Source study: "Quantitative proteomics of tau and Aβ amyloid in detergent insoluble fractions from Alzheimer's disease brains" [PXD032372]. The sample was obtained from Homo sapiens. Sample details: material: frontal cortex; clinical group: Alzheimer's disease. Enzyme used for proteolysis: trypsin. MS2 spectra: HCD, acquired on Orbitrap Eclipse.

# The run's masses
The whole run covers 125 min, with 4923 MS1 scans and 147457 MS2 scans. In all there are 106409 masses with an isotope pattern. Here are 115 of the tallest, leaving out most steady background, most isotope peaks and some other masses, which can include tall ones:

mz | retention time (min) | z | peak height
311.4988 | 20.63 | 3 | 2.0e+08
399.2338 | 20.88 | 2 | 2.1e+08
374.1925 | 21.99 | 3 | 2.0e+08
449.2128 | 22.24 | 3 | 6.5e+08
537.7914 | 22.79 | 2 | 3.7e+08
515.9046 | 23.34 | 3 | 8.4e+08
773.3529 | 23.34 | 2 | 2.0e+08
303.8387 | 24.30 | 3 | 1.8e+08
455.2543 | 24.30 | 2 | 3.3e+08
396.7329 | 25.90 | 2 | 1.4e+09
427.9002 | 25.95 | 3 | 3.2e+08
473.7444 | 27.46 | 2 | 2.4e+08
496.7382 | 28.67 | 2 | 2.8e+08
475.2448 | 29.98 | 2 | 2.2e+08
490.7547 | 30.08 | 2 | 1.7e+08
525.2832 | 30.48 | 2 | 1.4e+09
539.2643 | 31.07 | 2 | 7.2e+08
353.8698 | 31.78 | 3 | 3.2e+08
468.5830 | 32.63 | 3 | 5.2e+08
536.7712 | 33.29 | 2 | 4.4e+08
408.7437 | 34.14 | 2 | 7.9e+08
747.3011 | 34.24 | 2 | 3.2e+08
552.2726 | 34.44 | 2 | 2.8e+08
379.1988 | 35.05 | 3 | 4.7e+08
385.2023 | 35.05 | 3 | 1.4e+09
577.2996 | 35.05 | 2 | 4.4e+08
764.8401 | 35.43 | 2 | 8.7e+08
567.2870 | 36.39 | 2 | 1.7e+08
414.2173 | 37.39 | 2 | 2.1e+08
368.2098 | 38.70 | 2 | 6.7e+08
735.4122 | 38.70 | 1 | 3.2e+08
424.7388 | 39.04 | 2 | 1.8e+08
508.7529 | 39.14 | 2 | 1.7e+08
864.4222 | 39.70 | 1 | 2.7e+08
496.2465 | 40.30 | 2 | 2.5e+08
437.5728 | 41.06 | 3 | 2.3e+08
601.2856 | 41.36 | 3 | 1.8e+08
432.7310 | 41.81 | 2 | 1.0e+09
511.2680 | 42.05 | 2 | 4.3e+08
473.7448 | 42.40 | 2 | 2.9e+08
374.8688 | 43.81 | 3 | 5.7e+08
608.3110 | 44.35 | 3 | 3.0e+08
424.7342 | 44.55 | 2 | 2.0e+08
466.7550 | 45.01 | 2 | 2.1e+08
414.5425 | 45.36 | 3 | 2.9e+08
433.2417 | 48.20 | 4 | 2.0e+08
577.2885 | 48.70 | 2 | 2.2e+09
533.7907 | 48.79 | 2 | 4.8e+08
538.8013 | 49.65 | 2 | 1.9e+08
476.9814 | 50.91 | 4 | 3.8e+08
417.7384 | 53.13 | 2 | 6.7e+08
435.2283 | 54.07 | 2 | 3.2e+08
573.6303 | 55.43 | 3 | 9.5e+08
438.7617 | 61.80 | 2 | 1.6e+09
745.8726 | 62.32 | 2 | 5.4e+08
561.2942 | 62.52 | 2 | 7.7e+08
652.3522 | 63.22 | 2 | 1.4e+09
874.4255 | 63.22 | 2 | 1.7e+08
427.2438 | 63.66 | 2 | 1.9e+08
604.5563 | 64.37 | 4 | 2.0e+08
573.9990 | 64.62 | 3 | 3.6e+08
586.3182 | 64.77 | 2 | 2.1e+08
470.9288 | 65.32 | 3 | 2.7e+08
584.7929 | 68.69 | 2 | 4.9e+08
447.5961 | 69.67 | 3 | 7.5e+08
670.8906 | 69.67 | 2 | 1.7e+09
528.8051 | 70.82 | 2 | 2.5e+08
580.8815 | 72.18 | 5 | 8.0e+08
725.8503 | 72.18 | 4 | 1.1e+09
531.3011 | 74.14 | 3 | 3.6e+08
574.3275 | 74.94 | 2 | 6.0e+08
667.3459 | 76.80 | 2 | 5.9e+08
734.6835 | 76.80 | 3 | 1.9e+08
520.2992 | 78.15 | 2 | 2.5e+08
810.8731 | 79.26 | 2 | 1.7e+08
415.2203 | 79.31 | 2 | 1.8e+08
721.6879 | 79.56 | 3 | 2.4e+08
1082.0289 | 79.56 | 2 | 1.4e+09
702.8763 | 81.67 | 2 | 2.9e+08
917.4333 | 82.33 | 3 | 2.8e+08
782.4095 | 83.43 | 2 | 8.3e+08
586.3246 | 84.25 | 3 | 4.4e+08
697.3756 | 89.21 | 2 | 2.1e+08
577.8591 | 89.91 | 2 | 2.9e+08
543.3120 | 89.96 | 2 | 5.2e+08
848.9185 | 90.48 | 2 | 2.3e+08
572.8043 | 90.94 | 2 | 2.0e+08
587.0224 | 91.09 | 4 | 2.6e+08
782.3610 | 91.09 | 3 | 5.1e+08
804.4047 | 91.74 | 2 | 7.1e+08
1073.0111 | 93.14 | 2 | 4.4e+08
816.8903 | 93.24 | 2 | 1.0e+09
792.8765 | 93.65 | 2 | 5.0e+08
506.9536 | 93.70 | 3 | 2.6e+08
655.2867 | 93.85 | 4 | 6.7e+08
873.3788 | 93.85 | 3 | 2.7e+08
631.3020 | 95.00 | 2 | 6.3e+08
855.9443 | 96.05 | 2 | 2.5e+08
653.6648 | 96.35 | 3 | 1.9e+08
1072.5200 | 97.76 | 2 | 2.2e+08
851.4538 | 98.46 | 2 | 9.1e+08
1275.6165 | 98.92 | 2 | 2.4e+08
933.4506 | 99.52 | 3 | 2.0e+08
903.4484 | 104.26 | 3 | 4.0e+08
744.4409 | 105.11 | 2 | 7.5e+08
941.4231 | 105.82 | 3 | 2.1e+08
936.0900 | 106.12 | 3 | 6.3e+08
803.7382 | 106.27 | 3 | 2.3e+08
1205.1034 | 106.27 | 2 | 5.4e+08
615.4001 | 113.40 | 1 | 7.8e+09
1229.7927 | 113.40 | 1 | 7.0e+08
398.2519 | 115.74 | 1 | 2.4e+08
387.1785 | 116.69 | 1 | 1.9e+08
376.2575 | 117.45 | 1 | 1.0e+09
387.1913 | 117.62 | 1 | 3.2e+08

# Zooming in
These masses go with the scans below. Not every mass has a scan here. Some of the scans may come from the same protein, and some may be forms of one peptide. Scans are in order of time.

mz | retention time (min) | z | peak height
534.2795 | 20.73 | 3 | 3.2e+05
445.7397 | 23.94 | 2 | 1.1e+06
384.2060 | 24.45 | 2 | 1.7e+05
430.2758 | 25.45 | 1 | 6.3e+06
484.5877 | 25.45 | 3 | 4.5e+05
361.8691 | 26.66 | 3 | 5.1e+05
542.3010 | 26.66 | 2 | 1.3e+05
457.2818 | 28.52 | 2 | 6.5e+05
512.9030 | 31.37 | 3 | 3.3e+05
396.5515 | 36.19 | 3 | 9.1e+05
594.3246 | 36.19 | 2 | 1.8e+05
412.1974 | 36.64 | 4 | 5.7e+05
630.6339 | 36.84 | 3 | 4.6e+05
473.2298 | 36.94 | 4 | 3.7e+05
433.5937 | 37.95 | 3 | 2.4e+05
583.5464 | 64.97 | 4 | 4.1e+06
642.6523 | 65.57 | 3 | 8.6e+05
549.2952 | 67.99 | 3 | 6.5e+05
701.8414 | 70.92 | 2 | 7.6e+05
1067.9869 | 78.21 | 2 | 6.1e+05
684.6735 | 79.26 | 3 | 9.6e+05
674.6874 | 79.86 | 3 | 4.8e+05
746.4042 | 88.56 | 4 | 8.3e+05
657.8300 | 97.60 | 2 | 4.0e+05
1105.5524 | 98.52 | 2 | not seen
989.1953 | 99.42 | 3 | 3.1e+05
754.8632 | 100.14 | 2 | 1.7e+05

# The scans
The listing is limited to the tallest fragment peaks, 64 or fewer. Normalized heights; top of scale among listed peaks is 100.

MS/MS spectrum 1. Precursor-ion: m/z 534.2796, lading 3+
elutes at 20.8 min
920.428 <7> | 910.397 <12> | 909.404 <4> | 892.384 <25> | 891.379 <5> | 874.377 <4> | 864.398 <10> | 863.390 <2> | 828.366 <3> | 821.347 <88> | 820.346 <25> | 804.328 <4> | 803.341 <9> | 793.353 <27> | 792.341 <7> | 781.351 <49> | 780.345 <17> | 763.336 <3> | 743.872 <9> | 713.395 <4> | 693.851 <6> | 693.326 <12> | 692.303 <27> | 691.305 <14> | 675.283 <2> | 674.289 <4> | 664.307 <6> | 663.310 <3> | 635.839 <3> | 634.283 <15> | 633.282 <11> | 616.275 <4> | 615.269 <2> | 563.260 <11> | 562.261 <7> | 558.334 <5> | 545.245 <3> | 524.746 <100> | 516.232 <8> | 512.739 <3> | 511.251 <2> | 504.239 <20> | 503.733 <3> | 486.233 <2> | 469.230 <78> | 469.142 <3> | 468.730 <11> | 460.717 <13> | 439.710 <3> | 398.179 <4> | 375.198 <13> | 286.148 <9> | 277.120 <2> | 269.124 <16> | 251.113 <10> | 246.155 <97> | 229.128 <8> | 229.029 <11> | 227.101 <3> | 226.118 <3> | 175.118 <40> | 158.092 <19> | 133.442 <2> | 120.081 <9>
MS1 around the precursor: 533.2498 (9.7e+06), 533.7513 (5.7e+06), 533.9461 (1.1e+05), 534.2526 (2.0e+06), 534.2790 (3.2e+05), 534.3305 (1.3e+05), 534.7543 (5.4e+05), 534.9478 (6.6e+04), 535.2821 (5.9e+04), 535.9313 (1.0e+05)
Peak assignments:
* 175.118 = y1 +R
* 246.155 = y2 +A
* 375.198 = y3 +E
* 504.239 = y4 +E
* 633.282 = y5 +E
* 286.148 = b2 +ER
* 158.092 = y1-NH3
* 229.128 = y2-NH3
* 486.233 = y4-H2O
* 615.269 = y5-H2O
* 269.124 = b2-NH3
Peptide call: ERLQKAIEEEEAR, probability 85%
From: Centrosomal protein of 164 kDa (CEP164, Q9UPV0)

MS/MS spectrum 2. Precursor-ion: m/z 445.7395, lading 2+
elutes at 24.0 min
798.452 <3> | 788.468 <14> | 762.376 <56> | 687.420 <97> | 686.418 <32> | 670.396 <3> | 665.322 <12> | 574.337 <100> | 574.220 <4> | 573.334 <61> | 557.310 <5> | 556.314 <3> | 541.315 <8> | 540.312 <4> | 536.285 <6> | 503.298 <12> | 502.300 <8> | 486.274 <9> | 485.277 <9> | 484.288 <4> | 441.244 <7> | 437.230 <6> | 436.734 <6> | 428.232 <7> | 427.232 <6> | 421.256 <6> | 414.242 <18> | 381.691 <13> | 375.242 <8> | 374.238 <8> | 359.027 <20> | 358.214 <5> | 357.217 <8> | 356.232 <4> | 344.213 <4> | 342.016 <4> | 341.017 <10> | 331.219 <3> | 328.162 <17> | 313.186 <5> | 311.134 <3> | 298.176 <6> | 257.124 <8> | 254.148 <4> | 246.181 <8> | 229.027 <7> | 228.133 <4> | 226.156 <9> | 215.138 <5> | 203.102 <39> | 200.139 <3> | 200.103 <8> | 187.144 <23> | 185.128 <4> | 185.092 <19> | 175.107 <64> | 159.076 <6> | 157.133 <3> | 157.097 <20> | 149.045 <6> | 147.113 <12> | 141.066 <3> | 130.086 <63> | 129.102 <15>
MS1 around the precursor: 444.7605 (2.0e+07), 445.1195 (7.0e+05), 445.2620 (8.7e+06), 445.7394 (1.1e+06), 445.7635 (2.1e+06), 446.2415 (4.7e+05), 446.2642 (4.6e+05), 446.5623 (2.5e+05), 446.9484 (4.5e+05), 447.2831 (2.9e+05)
Peak assignments:
* 421.256 = y3 +FVR
* 536.285 = y4 +D
* 665.322 = y5 +E
* 762.376 = y6 +P
* 381.691 = y6++
* 226.156 = b2 +KP
* 436.734 = prec-H2O++
* 437.230 = prec-NH3++
Peptide call: KPEDFVR, probability 45%
From: Neurobeachin (NBEA, Q8NFP9), if the peptide is right
Another precursor seems to contribute: TTIAQQVK/2 at m/z 444.76, with y1 147.113, b2 203.102, y2 246.181, y3 374.238, y4 502.300, y5 573.334, y6 686.418

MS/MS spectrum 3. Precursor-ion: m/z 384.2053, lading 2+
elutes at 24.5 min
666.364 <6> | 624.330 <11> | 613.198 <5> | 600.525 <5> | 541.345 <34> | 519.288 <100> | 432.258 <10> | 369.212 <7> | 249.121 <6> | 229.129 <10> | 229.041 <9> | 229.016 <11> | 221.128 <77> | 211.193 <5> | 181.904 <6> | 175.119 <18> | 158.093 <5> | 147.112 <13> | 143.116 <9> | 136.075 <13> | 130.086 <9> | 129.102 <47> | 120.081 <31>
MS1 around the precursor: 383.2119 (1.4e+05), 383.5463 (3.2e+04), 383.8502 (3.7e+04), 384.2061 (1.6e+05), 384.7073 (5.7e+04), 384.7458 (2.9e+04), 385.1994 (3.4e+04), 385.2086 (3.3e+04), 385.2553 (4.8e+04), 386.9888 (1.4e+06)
Peak assignments:
* 175.119 = y1 +R
* 432.258 = y4 +SVA
* 519.288 = y5 +S
* 666.364 = y6 +F
* 249.121 = b2 +TF
* 158.093 = y1-NH3
* 229.129 = y2-NH3
* 221.128 = a2
* 120.081 = imm F
Peptide call: TFSSVAR, probability 95%
From: Neurobeachin (NBEA, Q8NFP9)

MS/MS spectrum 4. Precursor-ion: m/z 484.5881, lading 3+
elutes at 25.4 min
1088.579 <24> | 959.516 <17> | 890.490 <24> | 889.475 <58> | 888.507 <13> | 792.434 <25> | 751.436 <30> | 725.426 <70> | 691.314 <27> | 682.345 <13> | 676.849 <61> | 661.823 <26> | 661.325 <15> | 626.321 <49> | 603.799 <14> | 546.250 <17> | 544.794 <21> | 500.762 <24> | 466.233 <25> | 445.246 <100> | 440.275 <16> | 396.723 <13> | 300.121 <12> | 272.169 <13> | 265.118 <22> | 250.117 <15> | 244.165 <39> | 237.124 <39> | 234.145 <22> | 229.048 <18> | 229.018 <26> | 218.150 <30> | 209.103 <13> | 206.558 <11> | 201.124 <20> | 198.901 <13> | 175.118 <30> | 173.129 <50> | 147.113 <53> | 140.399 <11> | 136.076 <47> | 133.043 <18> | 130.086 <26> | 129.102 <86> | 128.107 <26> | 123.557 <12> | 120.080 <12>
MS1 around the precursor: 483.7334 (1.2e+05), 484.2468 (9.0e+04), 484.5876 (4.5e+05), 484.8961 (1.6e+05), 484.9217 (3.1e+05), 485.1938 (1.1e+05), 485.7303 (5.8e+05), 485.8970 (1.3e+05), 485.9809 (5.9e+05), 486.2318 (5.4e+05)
Peak assignments:
* 147.113 = y1 +K
* 218.150 = y2 +A
* 751.436 = y6
* 888.507 = y7 +H
* 959.516 = y8 +A
* 1088.579 = y9 +E
* 544.794 = y9++
* 626.321 = y10++ +Y
* 676.849 = y11++ +T
* 201.124 = b2 +VT
* 129.102 = y1-H2O
* 130.086 = y1-NH3
* 546.250 = b5-H2O
* 173.129 = a2
* 136.076 = imm Y
Peptide call: VTYEAHKEYLAK, probability 99%
From: Neurobeachin (NBEA, Q8NFP9)

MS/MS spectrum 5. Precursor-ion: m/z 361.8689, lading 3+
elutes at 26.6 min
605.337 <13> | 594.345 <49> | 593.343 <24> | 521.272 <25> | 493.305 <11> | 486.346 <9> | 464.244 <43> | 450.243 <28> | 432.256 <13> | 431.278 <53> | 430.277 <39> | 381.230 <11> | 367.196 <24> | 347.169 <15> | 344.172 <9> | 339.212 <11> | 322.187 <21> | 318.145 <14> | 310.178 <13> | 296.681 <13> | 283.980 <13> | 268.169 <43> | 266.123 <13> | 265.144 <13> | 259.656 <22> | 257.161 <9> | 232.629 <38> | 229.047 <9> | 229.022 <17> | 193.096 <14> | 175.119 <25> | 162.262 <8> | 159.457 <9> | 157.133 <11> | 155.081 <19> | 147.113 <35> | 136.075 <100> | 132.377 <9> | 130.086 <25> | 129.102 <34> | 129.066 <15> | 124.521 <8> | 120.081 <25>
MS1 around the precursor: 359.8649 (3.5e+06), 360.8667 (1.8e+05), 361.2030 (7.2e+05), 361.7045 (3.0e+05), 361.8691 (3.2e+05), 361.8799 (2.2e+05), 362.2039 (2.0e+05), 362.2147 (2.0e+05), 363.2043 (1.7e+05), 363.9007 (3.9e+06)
Peak assignments:
* 147.113 = y1 +K
* 310.178 = y2 +Y
* 367.196 = y3 +G
* 464.244 = y4 +P
* 232.629 = y4++
* 521.272 = y5 +G
* 322.187 = b3 +AIH
* 450.243 = b4 +Q
* 129.102 = y1-H2O
* 130.086 = y1-NH3
* 157.133 = a2
* 318.145 = internal-PGY
* 136.075 = imm Y
Peptide call: AIHQLGPGYK, probability 99%
From: Neurobeachin (NBEA, Q8NFP9)

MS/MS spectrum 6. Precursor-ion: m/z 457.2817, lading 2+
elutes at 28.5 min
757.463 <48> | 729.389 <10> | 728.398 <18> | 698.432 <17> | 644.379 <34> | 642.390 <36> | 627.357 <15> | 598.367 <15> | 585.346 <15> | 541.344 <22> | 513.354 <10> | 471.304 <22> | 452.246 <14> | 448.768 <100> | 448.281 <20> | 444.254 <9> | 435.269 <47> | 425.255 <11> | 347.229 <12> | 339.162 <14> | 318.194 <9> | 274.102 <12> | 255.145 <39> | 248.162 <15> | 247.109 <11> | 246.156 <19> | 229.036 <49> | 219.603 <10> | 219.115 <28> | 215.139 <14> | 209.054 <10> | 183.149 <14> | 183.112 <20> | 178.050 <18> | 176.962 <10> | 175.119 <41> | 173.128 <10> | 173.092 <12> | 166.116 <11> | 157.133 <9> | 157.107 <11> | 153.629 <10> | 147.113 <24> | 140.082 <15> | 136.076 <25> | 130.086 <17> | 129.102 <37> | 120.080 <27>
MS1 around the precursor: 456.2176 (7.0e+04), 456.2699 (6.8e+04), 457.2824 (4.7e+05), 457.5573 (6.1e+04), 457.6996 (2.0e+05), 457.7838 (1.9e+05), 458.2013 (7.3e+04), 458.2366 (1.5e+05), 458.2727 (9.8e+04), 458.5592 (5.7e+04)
Peak assignments:
* 175.119 = y1 +R
* 444.254 = y4 +ATP
* 644.379 = y6 +SL
* 757.463 = y7 +I
* 541.344 = b5
* 642.390 = b6 +T
* 157.107 = y1-H2O
* 255.145 = y2-NH3
* 627.357 = y6-NH3
* 513.354 = a5
* 448.281 = prec-H2O++
* 448.768 = prec-NH3++
Peptide call: RISLATPR, probability 99%
From: Neurobeachin (NBEA, Q8NFP9)

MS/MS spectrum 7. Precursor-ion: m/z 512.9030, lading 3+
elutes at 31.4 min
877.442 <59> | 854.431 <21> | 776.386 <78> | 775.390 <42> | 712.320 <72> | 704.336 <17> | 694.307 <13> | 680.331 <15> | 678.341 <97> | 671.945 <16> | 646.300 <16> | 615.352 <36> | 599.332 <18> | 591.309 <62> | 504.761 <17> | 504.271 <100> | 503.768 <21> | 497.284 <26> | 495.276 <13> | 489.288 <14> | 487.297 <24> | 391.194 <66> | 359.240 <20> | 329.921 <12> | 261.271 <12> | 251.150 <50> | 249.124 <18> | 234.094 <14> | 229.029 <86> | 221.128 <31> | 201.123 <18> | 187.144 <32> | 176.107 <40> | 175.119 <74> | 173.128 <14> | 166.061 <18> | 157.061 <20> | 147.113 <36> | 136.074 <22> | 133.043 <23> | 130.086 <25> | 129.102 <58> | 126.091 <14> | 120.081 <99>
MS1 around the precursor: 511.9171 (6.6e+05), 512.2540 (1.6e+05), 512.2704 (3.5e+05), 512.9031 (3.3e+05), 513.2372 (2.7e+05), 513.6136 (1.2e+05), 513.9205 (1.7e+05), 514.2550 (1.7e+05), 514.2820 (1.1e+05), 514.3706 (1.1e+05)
Peak assignments:
* 175.119 = y1 +R
* 391.194 = y3 +SE
* 504.271 = y4 +I
* 591.309 = y5 +S
* 678.341 = y6 +S
* 251.150 = b2 +IH
* 712.320 = b7
* 694.307 = b7-H2O
Peptide call: IHTTSDGM[Oxidation]SSISER, probability 99%
From: Neurobeachin (NBEA, Q8NFP9)

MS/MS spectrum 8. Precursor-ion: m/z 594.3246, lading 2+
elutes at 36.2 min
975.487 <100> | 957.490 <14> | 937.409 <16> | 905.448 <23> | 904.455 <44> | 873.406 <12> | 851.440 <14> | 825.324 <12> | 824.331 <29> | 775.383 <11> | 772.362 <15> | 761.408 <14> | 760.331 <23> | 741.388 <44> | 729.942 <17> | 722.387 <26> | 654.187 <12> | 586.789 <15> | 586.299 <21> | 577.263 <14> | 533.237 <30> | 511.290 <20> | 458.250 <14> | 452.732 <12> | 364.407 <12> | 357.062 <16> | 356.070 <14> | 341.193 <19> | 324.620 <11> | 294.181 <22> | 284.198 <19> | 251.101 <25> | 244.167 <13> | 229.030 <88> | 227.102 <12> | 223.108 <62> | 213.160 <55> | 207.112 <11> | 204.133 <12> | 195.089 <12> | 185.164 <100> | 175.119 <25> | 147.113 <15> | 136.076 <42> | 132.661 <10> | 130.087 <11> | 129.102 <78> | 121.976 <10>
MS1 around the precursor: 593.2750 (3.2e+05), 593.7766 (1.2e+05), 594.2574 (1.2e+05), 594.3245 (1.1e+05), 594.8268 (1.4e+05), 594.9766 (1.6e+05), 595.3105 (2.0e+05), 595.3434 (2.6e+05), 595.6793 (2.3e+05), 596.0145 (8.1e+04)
Peak assignments:
* 147.113 = y1 +K
* 204.133 = y2 +G
* 341.193 = y3 +H
* 511.290 = y5 +GL
* 741.388 = y7 +TE
* 904.455 = y8 +Y
* 452.732 = y8++
* 975.487 = y9 +A
* 213.160 = b2 +VL
* 284.198 = b3 +A
* 129.102 = y1-H2O
* 130.087 = y1-NH3
* 957.490 = y9-H2O
* 185.164 = a2
* 195.089 = internal-HG
* 136.076 = imm Y
Peptide call: VLAYTEGLHGK, probability 99%
From: Neurobeachin (NBEA, Q8NFP9)

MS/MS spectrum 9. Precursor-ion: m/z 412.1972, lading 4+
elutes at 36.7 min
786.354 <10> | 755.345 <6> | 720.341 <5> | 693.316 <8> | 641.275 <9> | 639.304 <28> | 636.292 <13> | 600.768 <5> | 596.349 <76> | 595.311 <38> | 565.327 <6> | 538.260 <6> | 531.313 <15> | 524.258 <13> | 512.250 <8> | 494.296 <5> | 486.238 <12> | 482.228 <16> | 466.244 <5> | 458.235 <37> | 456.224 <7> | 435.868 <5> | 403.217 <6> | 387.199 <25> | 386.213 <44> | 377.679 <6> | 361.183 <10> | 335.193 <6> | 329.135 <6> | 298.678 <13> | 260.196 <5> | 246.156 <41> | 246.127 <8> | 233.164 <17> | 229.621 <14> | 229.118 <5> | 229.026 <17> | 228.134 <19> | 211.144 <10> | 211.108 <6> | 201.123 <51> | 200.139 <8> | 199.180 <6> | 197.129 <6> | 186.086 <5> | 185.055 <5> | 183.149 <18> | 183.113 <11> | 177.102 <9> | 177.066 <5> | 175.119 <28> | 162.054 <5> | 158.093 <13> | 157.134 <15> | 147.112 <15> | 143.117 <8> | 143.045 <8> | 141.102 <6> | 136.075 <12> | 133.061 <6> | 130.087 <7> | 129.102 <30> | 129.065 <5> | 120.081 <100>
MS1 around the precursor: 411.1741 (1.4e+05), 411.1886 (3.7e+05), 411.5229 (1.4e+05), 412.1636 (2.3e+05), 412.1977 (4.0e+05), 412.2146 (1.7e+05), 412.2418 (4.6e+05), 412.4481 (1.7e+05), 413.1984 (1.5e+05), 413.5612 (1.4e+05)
Peak assignments:
* 175.119 = y1 +R
* 387.199 = y3 +PD
* 524.258 = y4 +H
* 786.354 = y6 +FD
* 486.238 = y8++ +GK
* 600.768 = y10++ +ND
* 636.292 = y11++ +A
* 693.316 = y12++ +N
* 158.093 = y1-NH3
* 233.164 = a2
* 120.081 = imm F
Peptide call: FLNANDGKFDHPDR, probability 99%
From: Neurobeachin (NBEA, Q8NFP9)

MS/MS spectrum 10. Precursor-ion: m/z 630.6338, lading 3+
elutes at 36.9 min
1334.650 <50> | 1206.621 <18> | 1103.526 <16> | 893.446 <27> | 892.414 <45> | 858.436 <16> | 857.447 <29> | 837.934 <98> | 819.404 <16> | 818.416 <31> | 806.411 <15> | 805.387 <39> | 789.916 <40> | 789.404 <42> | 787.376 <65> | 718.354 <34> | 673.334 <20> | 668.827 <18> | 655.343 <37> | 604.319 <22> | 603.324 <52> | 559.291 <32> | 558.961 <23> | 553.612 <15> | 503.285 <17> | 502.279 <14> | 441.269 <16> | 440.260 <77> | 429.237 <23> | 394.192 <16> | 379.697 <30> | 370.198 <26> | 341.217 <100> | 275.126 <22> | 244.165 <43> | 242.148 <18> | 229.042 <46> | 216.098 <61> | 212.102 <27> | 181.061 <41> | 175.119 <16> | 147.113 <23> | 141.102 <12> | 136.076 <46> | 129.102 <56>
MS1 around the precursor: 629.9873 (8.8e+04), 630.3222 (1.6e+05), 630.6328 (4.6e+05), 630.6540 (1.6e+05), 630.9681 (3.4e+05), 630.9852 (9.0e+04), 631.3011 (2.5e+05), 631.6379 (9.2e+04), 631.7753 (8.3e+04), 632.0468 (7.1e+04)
Peak assignments:
* 175.119 = y1 +R
* 440.260 = y4 +PAP
* 603.324 = y5 +Y
* 718.354 = y6 +D
* 805.387 = y7 +S
* 892.414 = y8 +S
* 1103.526 = y10 +PN
* 275.126 = b2 +HH
* 673.334 = b6
* 787.376 = b7 +N
* 394.192 = b7++
* 370.198 = b3-H2O
* 242.148 = b4-H2O++
* 655.343 = b6-H2O
* 136.076 = imm Y
Peptide call: HHIIGDNPNSSDYPAPR, probability 99%
From: Neurobeachin (NBEA, Q8NFP9)

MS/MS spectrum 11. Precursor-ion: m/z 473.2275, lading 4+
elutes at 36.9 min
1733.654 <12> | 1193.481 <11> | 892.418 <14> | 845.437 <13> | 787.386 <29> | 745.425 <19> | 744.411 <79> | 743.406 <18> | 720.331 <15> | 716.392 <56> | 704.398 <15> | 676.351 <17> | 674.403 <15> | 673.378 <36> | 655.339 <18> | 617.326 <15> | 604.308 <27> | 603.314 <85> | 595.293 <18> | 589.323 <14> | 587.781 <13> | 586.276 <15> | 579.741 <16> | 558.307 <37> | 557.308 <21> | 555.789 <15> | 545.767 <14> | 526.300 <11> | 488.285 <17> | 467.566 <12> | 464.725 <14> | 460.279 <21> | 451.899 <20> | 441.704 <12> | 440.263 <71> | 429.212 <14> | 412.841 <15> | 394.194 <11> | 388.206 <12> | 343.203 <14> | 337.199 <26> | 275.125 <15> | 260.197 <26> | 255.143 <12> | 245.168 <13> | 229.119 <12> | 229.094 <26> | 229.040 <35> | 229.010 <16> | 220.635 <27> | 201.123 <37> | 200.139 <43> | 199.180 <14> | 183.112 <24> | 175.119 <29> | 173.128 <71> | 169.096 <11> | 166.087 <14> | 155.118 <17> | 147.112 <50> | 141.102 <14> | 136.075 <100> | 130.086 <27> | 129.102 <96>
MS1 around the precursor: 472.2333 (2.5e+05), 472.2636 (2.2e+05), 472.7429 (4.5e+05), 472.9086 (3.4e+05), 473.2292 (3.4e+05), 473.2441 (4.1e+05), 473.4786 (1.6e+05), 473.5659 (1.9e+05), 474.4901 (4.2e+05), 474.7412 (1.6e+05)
Same neutral mass as scan 10, at another charge and at about the same time. Shared peaks include scan 10's b2, b7, b7++, y1, y4, y5 and y8.
Peak assignments:
* 175.119 = y1 +R
* 343.203 = y3 +AP
* 440.263 = y4 +P
* 220.635 = y4++
* 603.314 = y5 +Y
* 892.418 = y8 +SSD
* 275.125 = b2 +HH
* 388.206 = b3 +I
* 558.307 = b5 +IG
* 787.386 = b7 +DN
* 394.194 = b7++
* 255.143 = y2-NH3
* 655.339 = b6-H2O
* 429.212 = internal-YPAP
* 136.075 = imm Y
Peptide call: HHIIGDNPNSSDYPAPR, probability 99%
From: Neurobeachin (NBEA, Q8NFP9)

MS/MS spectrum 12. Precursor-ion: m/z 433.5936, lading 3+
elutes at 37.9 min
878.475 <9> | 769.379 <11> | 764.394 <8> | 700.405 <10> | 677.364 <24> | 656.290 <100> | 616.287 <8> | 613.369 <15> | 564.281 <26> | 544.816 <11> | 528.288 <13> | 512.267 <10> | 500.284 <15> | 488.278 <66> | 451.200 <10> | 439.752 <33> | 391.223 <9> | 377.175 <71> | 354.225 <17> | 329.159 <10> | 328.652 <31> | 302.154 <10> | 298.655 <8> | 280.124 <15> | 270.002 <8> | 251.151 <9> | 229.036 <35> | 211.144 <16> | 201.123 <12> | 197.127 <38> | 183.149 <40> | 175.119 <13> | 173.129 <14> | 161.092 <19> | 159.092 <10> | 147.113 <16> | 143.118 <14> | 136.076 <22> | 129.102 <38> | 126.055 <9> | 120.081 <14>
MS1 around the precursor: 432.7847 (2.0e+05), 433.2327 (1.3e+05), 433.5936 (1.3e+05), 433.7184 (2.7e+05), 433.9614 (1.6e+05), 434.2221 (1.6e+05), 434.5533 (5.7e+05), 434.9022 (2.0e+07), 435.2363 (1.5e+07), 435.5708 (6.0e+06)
Peak assignments:
* 175.119 = y1 +R
* 391.223 = y6++
* 439.752 = y7++ +P
* 488.278 = y8++ +P
* 544.816 = y9++ +L
* 211.144 = b2 +LP
* 183.149 = a2
Peptide call: LPLPPPQQRPR, probability 99%
From: Testis-specific Y-encoded-like protein 2 (TSPYL2, Q9H2G4)

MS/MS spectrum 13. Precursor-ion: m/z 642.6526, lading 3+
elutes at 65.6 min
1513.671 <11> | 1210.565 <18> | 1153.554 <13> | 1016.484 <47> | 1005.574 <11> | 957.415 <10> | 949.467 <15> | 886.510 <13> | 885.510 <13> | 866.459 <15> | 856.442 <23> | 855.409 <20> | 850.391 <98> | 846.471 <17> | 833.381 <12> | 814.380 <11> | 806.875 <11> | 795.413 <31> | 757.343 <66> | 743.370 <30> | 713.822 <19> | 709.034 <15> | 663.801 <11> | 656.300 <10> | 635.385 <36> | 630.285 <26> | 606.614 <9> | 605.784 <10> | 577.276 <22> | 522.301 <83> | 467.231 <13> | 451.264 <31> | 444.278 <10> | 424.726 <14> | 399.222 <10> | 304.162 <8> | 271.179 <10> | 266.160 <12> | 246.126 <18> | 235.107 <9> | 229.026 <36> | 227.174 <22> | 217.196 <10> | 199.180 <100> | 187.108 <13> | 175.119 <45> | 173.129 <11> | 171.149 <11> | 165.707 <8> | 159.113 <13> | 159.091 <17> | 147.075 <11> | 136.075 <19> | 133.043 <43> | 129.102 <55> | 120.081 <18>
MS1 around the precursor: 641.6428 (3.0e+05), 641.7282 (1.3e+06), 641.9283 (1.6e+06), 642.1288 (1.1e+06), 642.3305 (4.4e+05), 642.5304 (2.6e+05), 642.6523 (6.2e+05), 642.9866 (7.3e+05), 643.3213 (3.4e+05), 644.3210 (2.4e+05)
Peak assignments:
* 175.119 = y1 +R
* 304.162 = y2 +E
* 467.231 = y3 +Y
* 630.285 = y4 +Y
* 743.370 = y5 +I
* 856.442 = y6 +I
* 1016.484 = y7 +C[Carbamidomethyl]
* 1153.554 = y8 +H
* 577.276 = y8++
* 1210.565 = y9 +G
* 605.784 = y9++
* 713.822 = y11++ +SE
* 1513.671 = y12 +S
* 757.343 = y12++
* 806.875 = y13++ +V
* 850.391 = y14++ +S
* 227.174 = b2 +LI
* 199.180 = a2
* 159.113 = internal-SV-CO
* 187.108 = internal-SV
* 133.043 = imm C(cam)
* 136.075 = imm Y
Peptide call: LISVSSEGHC[Carbamidomethyl]IIYYER, probability 99%
From: Neurobeachin (NBEA, Q8NFP9)
Another precursor seems to contribute: NSKPVHTTILNPHIHLM[Oxidation]GDESAC[Carbamidomethyl]IAYIR/5 at m/z 641.53, with y3 451.264, y4 522.301, y5 635.385, y6 795.413, y7 866.459

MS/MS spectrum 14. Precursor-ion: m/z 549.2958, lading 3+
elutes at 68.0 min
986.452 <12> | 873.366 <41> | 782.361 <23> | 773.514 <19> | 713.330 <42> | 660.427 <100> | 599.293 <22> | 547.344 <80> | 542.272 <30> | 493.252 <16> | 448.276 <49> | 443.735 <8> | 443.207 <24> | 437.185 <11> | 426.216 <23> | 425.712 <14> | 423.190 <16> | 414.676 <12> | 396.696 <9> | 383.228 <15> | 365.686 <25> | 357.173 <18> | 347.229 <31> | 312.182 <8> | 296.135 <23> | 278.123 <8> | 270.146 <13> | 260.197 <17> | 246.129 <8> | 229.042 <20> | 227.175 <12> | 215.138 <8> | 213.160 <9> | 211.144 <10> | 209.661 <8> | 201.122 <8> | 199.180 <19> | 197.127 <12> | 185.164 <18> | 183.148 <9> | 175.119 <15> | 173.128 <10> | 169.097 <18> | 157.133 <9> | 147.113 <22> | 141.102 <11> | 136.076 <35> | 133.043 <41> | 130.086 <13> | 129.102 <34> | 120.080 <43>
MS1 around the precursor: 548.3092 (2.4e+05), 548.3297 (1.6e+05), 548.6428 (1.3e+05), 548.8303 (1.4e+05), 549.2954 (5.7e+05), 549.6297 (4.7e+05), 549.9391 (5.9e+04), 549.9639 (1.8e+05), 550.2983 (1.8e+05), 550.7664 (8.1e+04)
Peak assignments:
* 147.113 = y1 +K
* 260.197 = y2 +L
* 347.229 = y3 +S
* 448.276 = y4 +T
* 547.344 = y5 +V
* 660.427 = y6 +I
* 773.514 = y7 +L
* 296.135 = b3 +SAH
* 443.207 = b4 +F
* 542.272 = b5 +V
* 599.293 = b6 +G
* 713.330 = b7 +N
* 357.173 = b7++
* 873.366 = b8 +C[Carbamidomethyl]
* 437.185 = b8++
* 986.452 = b9 +L
* 129.102 = y1-H2O
* 130.086 = y1-NH3
* 278.123 = b3-H2O
* 173.128 = internal-VT-CO
* 185.164 = internal-IV-CO
* 199.180 = internal-LI-CO
* 201.122 = internal-VT
* 213.160 = internal-IV
* 227.175 = internal-LI
* 120.080 = imm F
* 133.043 = imm C(cam)
Peptide call: SAHFVGNC[Carbamidomethyl]LIVTSLK, probability 99%
From: Neurobeachin (NBEA, Q8NFP9)

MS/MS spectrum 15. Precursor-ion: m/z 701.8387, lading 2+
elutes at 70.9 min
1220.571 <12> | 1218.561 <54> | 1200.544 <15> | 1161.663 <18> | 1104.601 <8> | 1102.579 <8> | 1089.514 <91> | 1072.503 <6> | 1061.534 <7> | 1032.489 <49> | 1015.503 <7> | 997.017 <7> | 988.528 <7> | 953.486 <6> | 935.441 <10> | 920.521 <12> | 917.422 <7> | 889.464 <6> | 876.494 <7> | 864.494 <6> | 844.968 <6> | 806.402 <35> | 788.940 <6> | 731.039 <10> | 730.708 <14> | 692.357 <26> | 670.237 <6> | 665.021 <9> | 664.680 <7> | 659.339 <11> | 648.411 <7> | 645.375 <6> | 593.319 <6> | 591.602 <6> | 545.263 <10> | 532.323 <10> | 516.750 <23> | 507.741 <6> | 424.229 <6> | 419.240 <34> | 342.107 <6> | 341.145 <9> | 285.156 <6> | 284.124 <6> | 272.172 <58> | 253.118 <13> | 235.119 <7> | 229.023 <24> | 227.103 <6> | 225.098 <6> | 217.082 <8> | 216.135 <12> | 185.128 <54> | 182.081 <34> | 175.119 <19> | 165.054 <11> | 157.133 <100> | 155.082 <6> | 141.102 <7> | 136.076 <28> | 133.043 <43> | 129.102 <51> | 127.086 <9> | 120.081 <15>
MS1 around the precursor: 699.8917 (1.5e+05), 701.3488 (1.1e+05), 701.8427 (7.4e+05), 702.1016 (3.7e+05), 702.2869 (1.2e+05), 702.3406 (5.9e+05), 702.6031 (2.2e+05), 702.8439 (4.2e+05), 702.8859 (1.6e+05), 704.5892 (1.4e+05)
Peak assignments:
* 175.119 = y1 +R
* 272.172 = y2 +P
* 419.240 = y3 +F
* 532.323 = y4 +L
* 692.357 = y5 +C[Carbamidomethyl]
* 806.402 = y6 +N
* 935.441 = y7 +E
* 1032.489 = y8 +P
* 516.750 = y8++
* 1089.514 = y9 +G
* 545.263 = y9++
* 1218.561 = y10 +E
* 185.128 = b2 +AL
* 917.422 = y7-H2O
* 507.741 = y8-H2O++
* 1072.503 = y9-NH3
* 1200.544 = y10-H2O
* 157.133 = a2
* 127.086 = internal-GP-CO
* 155.082 = internal-GP
* 227.103 = internal-PE
* 284.124 = internal-EGP
* 341.145 = internal-PEN
* 120.081 = imm F
* 133.043 = imm C(cam)
Peptide call: ALEGPENC[Carbamidomethyl]LFPR, probability 99%
From: Neurobeachin (NBEA, Q8NFP9)

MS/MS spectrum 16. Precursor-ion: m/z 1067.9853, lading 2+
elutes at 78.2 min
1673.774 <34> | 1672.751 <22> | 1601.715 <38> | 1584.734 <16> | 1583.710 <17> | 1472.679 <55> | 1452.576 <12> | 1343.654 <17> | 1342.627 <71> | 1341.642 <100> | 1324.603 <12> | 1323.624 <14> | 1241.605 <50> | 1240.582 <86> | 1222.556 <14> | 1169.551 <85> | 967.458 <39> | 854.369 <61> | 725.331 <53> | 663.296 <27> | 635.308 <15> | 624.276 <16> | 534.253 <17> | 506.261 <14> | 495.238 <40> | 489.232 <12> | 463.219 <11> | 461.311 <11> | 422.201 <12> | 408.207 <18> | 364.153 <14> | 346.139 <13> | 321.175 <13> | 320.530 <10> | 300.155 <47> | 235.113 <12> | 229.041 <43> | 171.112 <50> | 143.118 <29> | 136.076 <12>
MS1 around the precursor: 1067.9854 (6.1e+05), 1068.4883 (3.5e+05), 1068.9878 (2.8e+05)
Peak assignments:
* 321.175 = y3 +SSK
* 408.207 = y4 +S
* 495.238 = y5 +S
* 624.276 = y6 +E
* 725.331 = y7 +T
* 854.369 = y8 +E
* 967.458 = y9 +L
* 1169.551 = y11 +TT
* 1240.582 = y12 +A
* 1341.642 = y13 +T
* 1472.679 = y14 +M
* 1601.715 = y15 +E
* 1672.751 = y16 +A
* 171.112 = b2 +GL
* 300.155 = b3 +E
* 463.219 = b4 +Y
* 534.253 = b5 +A
* 663.296 = b6 +E
* 1222.556 = y12-H2O
* 1323.624 = y13-H2O
* 1324.603 = y13-NH3
* 1583.710 = y15-H2O
* 143.118 = a2
* 506.261 = a5
* 136.076 = imm Y
Peptide call: GLEYAEMTATTLETESSSSK, probability 99%
From: Neurobeachin (NBEA, Q8NFP9)

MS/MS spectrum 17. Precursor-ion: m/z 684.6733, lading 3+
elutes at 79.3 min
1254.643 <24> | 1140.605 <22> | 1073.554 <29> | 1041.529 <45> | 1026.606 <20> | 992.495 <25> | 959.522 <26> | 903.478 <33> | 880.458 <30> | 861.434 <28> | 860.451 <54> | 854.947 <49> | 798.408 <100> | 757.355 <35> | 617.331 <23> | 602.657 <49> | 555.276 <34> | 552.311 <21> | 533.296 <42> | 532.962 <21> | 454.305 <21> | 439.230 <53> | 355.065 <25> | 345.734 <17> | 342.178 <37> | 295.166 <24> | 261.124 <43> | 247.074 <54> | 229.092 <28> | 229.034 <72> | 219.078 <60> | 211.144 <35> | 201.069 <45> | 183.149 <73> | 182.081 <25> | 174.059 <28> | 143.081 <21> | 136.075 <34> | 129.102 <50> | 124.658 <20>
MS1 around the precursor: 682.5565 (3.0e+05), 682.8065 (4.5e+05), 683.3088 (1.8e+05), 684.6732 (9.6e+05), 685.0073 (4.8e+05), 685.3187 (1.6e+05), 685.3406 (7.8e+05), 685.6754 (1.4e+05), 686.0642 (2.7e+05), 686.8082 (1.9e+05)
Peak assignments:
* 182.081 = y1 +Y
* 295.166 = y2 +L
* 555.276 = y4 +PY
* 798.408 = y6 +DK
* 1041.529 = y8 +DK
* 1140.605 = y9 +V
* 1254.643 = y10 +N
* 854.947 = y14++
* 903.478 = y15++ +P
* 602.657 = y15+++
* 247.074 = b2 +MD
* 219.078 = a2
* 342.178 = internal-LNN
* 439.230 = internal-PLNN
* 136.075 = imm Y
Peptide call: MDPLNNINVDKDKPYLY, probability 99%
From: Neurobeachin (NBEA, Q8NFP9)

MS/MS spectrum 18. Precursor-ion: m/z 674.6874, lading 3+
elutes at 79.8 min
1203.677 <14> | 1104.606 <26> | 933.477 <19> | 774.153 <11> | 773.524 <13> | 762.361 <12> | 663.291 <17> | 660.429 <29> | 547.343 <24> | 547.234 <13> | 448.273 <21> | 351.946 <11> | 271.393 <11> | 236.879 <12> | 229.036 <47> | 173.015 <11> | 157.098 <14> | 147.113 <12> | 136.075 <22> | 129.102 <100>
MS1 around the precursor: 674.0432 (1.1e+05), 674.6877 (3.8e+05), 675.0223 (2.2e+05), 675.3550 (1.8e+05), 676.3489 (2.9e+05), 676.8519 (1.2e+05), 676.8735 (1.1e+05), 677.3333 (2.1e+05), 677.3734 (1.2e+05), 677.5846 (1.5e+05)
Against scan 14, this peptide measures about 376.17 Da heavier. Shared peaks include that scan's y1, y4, y5, y6 and y7.
Peak assignments:
* 147.113 = y1 +K
* 448.273 = y4 +TSL
* 547.343 = y5 +V
* 660.429 = y6 +I
* 773.524 = y7 +L
* 1104.606 = y10 +GNC[Carbamidomethyl]
* 1203.677 = y11 +V
* 933.477 = y17++
* 157.098 = b2 +GV
* 129.102 = a2
* 136.075 = imm Y
Peptide call: GVGYSAHFVGNC[Carbamidomethyl]LIVTSLK, probability 90%
From: Neurobeachin (NBEA, Q8NFP9)

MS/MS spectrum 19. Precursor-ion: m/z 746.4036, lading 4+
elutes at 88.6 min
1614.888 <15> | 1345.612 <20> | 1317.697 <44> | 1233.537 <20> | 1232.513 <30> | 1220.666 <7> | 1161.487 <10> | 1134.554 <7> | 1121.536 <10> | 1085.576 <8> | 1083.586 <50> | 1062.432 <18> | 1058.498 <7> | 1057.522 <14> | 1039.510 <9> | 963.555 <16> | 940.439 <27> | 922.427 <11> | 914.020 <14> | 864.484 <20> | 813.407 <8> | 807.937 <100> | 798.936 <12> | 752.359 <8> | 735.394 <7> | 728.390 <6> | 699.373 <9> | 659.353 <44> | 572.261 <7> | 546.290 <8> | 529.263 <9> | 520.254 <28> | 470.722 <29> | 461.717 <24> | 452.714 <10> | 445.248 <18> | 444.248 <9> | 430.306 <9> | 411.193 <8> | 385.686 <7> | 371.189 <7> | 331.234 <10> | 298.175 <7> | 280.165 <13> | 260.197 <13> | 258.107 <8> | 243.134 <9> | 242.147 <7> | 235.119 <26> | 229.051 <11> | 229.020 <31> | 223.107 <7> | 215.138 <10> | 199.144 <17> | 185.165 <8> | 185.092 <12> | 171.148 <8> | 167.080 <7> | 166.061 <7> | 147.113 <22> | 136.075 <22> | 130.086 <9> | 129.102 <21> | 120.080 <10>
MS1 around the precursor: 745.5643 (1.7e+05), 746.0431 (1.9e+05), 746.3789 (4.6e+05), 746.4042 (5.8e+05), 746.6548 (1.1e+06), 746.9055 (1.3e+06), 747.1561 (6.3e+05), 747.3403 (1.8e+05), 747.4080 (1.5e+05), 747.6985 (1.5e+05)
Peak assignments:
* 147.113 = y1 +K
* 331.234 = y3 +LA
* 1083.586 = y10
* 1220.666 = y11 +H
* 1317.697 = y12 +P
* 659.353 = y12++
* 1614.888 = y15 +PSI
* 807.937 = y15++
* 864.484 = y16++ +I
* 914.020 = y17++ +V
* 963.555 = y18++ +V
* 258.107 = b2 +QE
* 371.189 = b3 +I
* 572.261 = b5 +NS
* 1057.522 = b10
* 129.102 = y1-H2O
* 130.086 = y1-NH3
* 798.936 = y15-H2O++
* 752.359 = b7-H2O
* 940.439 = b9-H2O
* 1039.510 = b10-H2O
* 167.080 = internal-SP-H2O
* 171.148 = internal-VV-CO
* 185.092 = internal-SP
* 199.144 = internal-VV
* 215.138 = internal-EI-CO
* 235.119 = internal-PH
* 243.134 = internal-EI
* 280.165 = internal-IPS-H2O
* 298.175 = internal-IPS
* 120.080 = imm F
Peptide call: QEINSPTSTVVVIPSIPHPSLNHGFLAK, probability 90%
From: Neurobeachin (NBEA, Q8NFP9)

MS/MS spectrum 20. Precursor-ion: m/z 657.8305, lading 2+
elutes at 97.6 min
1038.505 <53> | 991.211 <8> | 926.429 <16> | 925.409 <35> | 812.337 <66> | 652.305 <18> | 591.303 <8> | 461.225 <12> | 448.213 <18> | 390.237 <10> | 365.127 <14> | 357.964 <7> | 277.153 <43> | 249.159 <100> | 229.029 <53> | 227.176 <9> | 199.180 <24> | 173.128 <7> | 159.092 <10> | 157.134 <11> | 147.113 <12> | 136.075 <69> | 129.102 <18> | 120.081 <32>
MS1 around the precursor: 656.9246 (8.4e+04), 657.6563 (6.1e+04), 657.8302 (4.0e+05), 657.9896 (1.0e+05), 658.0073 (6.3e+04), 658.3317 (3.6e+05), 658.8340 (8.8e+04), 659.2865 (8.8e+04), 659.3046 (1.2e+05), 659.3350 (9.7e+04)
Peak assignments:
* 147.113 = y1 +K
* 448.213 = y3 +WD
* 652.305 = y5 +GF
* 812.337 = y6 +C[Carbamidomethyl]
* 925.409 = y7 +I
* 1038.505 = y8 +L
* 277.153 = b2 +YI
* 390.237 = b3 +L
* 129.102 = y1-H2O
* 249.159 = a2
* 199.180 = internal-IL-CO
* 227.176 = internal-IL
* 365.127 = internal-C[Carbamidomethyl]GF
* 120.081 = imm F
* 136.075 = imm Y
* 159.092 = imm W
Peptide call: YILIC[Carbamidomethyl]GFWDK, probability 99%
From: Neurobeachin (NBEA, Q8NFP9)

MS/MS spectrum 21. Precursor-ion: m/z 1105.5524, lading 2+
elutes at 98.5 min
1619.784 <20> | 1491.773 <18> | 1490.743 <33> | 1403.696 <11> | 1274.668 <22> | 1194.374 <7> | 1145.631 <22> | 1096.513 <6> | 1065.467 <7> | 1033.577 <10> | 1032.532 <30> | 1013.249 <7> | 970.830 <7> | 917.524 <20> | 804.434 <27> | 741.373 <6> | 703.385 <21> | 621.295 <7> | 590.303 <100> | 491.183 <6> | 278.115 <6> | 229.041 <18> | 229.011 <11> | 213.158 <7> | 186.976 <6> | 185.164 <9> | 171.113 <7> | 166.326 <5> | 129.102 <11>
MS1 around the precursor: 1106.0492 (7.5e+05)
Peak assignments:
* 590.303 = y5
* 703.385 = y6 +L
* 804.434 = y7 +T
* 917.524 = y8 +L
* 1032.532 = y9 +D
* 1145.631 = y10 +L
* 1274.668 = y11 +E
* 1403.696 = y12 +E
* 1490.743 = y13 +S
* 1619.784 = y14 +E
* 213.158 = b2 +VL
* 1065.467 = b9
* 185.164 = a2
Peptide call: VLTNYESEELDLTLPGNFR, probability 99%
From: Neurobeachin (NBEA, Q8NFP9)

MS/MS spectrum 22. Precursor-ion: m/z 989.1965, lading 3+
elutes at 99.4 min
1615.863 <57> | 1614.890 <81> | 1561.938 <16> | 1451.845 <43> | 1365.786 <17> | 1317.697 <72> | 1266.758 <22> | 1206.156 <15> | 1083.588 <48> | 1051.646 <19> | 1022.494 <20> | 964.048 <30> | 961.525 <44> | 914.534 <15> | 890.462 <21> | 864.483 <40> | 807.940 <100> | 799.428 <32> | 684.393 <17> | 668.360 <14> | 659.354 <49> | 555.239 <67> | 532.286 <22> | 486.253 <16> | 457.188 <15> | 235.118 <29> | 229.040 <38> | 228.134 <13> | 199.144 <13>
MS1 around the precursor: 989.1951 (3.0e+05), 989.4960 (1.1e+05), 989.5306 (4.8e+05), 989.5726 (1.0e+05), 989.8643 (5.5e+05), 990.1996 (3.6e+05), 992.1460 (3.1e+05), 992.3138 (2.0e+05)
Relative to scan 19, this peptide measures about 17.02 Da lighter. Shared peaks include that scan's y10, y12, y12++, y15, y15++ and y16++. Shifted by that mass: that scan's b5 to 555.239.
Peak assignments:
* 1083.588 = y10
* 1317.697 = y12 +PH
* 659.354 = y12++
* 1614.890 = y15 +PSI
* 807.940 = y15++
* 864.483 = y16++ +I
* 1206.156 = y23++
* 555.239 = b5
* 799.428 = y15-NH3++
* 1022.494 = b10-H2O
* 199.144 = internal-VV
* 228.134 = internal-IN
* 235.118 = internal-PH
* 486.253 = internal-PTSTV
* 532.286 = internal-PSIPH
Peptide call: [Gln->pyro-Glu]-QEINSPTSTVVVIPSIPHPSLNHGFLAK, probability 60%
From: Neurobeachin (NBEA, Q8NFP9), if the peptide is right

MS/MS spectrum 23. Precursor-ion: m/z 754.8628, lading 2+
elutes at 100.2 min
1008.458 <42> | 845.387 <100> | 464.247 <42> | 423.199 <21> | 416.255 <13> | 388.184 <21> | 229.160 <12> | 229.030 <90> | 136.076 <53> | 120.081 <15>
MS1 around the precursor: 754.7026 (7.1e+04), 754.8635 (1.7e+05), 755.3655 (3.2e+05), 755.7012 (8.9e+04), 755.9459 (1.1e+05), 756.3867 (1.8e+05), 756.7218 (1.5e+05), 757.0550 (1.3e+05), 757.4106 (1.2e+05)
Peak assignments:
* 416.255 = y4
* 845.387 = y8
* 423.199 = y8++
* 1008.458 = y9 +Y
* 388.184 = b3 +[Gln->pyro-Glu]-QLY
* 136.076 = imm Y
Peptide call: [Gln->pyro-Glu]-QLYIYPGC[Carbamidomethyl]DAGIR, probability 90%
From: Neurobeachin (NBEA, Q8NFP9)

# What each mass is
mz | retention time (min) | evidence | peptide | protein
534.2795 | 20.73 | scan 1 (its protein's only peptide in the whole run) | ERLQKAIEEEEAR | CEP164 (rests on one peptide)
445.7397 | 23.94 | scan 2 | KPEDFVR (only a guess) | NBEA, if the peptide is right
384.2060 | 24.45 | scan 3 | TFSSVAR | NBEA
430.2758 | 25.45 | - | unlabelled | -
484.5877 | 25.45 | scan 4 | VTYEAHKEYLAK | NBEA
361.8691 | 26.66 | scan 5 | AIHQLGPGYK | NBEA
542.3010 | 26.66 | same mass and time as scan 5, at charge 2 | AIHQLGPGYK | NBEA
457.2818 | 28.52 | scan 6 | RISLATPR | NBEA
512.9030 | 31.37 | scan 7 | IHTTSDGM[Oxidation]SSISER | NBEA
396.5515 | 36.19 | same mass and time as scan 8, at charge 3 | VLAYTEGLHGK | NBEA
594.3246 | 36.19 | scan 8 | VLAYTEGLHGK | NBEA
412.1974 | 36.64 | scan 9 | FLNANDGKFDHPDR | NBEA
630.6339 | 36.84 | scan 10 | HHIIGDNPNSSDYPAPR | NBEA
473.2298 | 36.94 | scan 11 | HHIIGDNPNSSDYPAPR | NBEA
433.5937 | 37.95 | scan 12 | LPLPPPQQRPR | TSPYL2
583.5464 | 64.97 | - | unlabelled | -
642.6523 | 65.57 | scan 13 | LISVSSEGHC[Carbamidomethyl]IIYYER | NBEA
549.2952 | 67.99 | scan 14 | SAHFVGNC[Carbamidomethyl]LIVTSLK | NBEA
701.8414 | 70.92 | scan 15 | ALEGPENC[Carbamidomethyl]LFPR | NBEA
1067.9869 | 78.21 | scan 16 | GLEYAEMTATTLETESSSSK | NBEA
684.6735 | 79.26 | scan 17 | MDPLNNINVDKDKPYLY | NBEA
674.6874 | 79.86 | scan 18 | GVGYSAHFVGNC[Carbamidomethyl]LIVTSLK | NBEA
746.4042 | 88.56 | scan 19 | QEINSPTSTVVVIPSIPHPSLNHGFLAK | NBEA
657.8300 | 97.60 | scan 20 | YILIC[Carbamidomethyl]GFWDK | NBEA
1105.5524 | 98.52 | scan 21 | VLTNYESEELDLTLPGNFR | NBEA
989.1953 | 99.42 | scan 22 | [Gln->pyro-Glu]-QEINSPTSTVVVIPSIPHPSLNHGFLAK (uncertain) | NBEA, if the peptide is right
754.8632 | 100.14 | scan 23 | [Gln->pyro-Glu]-QLYIYPGC[Carbamidomethyl]DAGIR | NBEA

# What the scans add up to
- Scans 3, 4, 5, 6, 7, 8, 9, 10, 11, 13, 14, 15, 16, 17, 18, 19, 20, 21 and 23: 18 peptides of Neurobeachin (NBEA, Q8NFP9). These scans cover residues 265-281, 288-306, 404-413, 949-960, 1210-1223, 1231-1250, 1602-1629, 2196-2206, 2270-2277, 2323-2341, 2399-2419, 2691-2700, 2757-2773, 2816-2843 and 2896-2908 of its 2946 residues. Scans 2 and 22 may belong here too.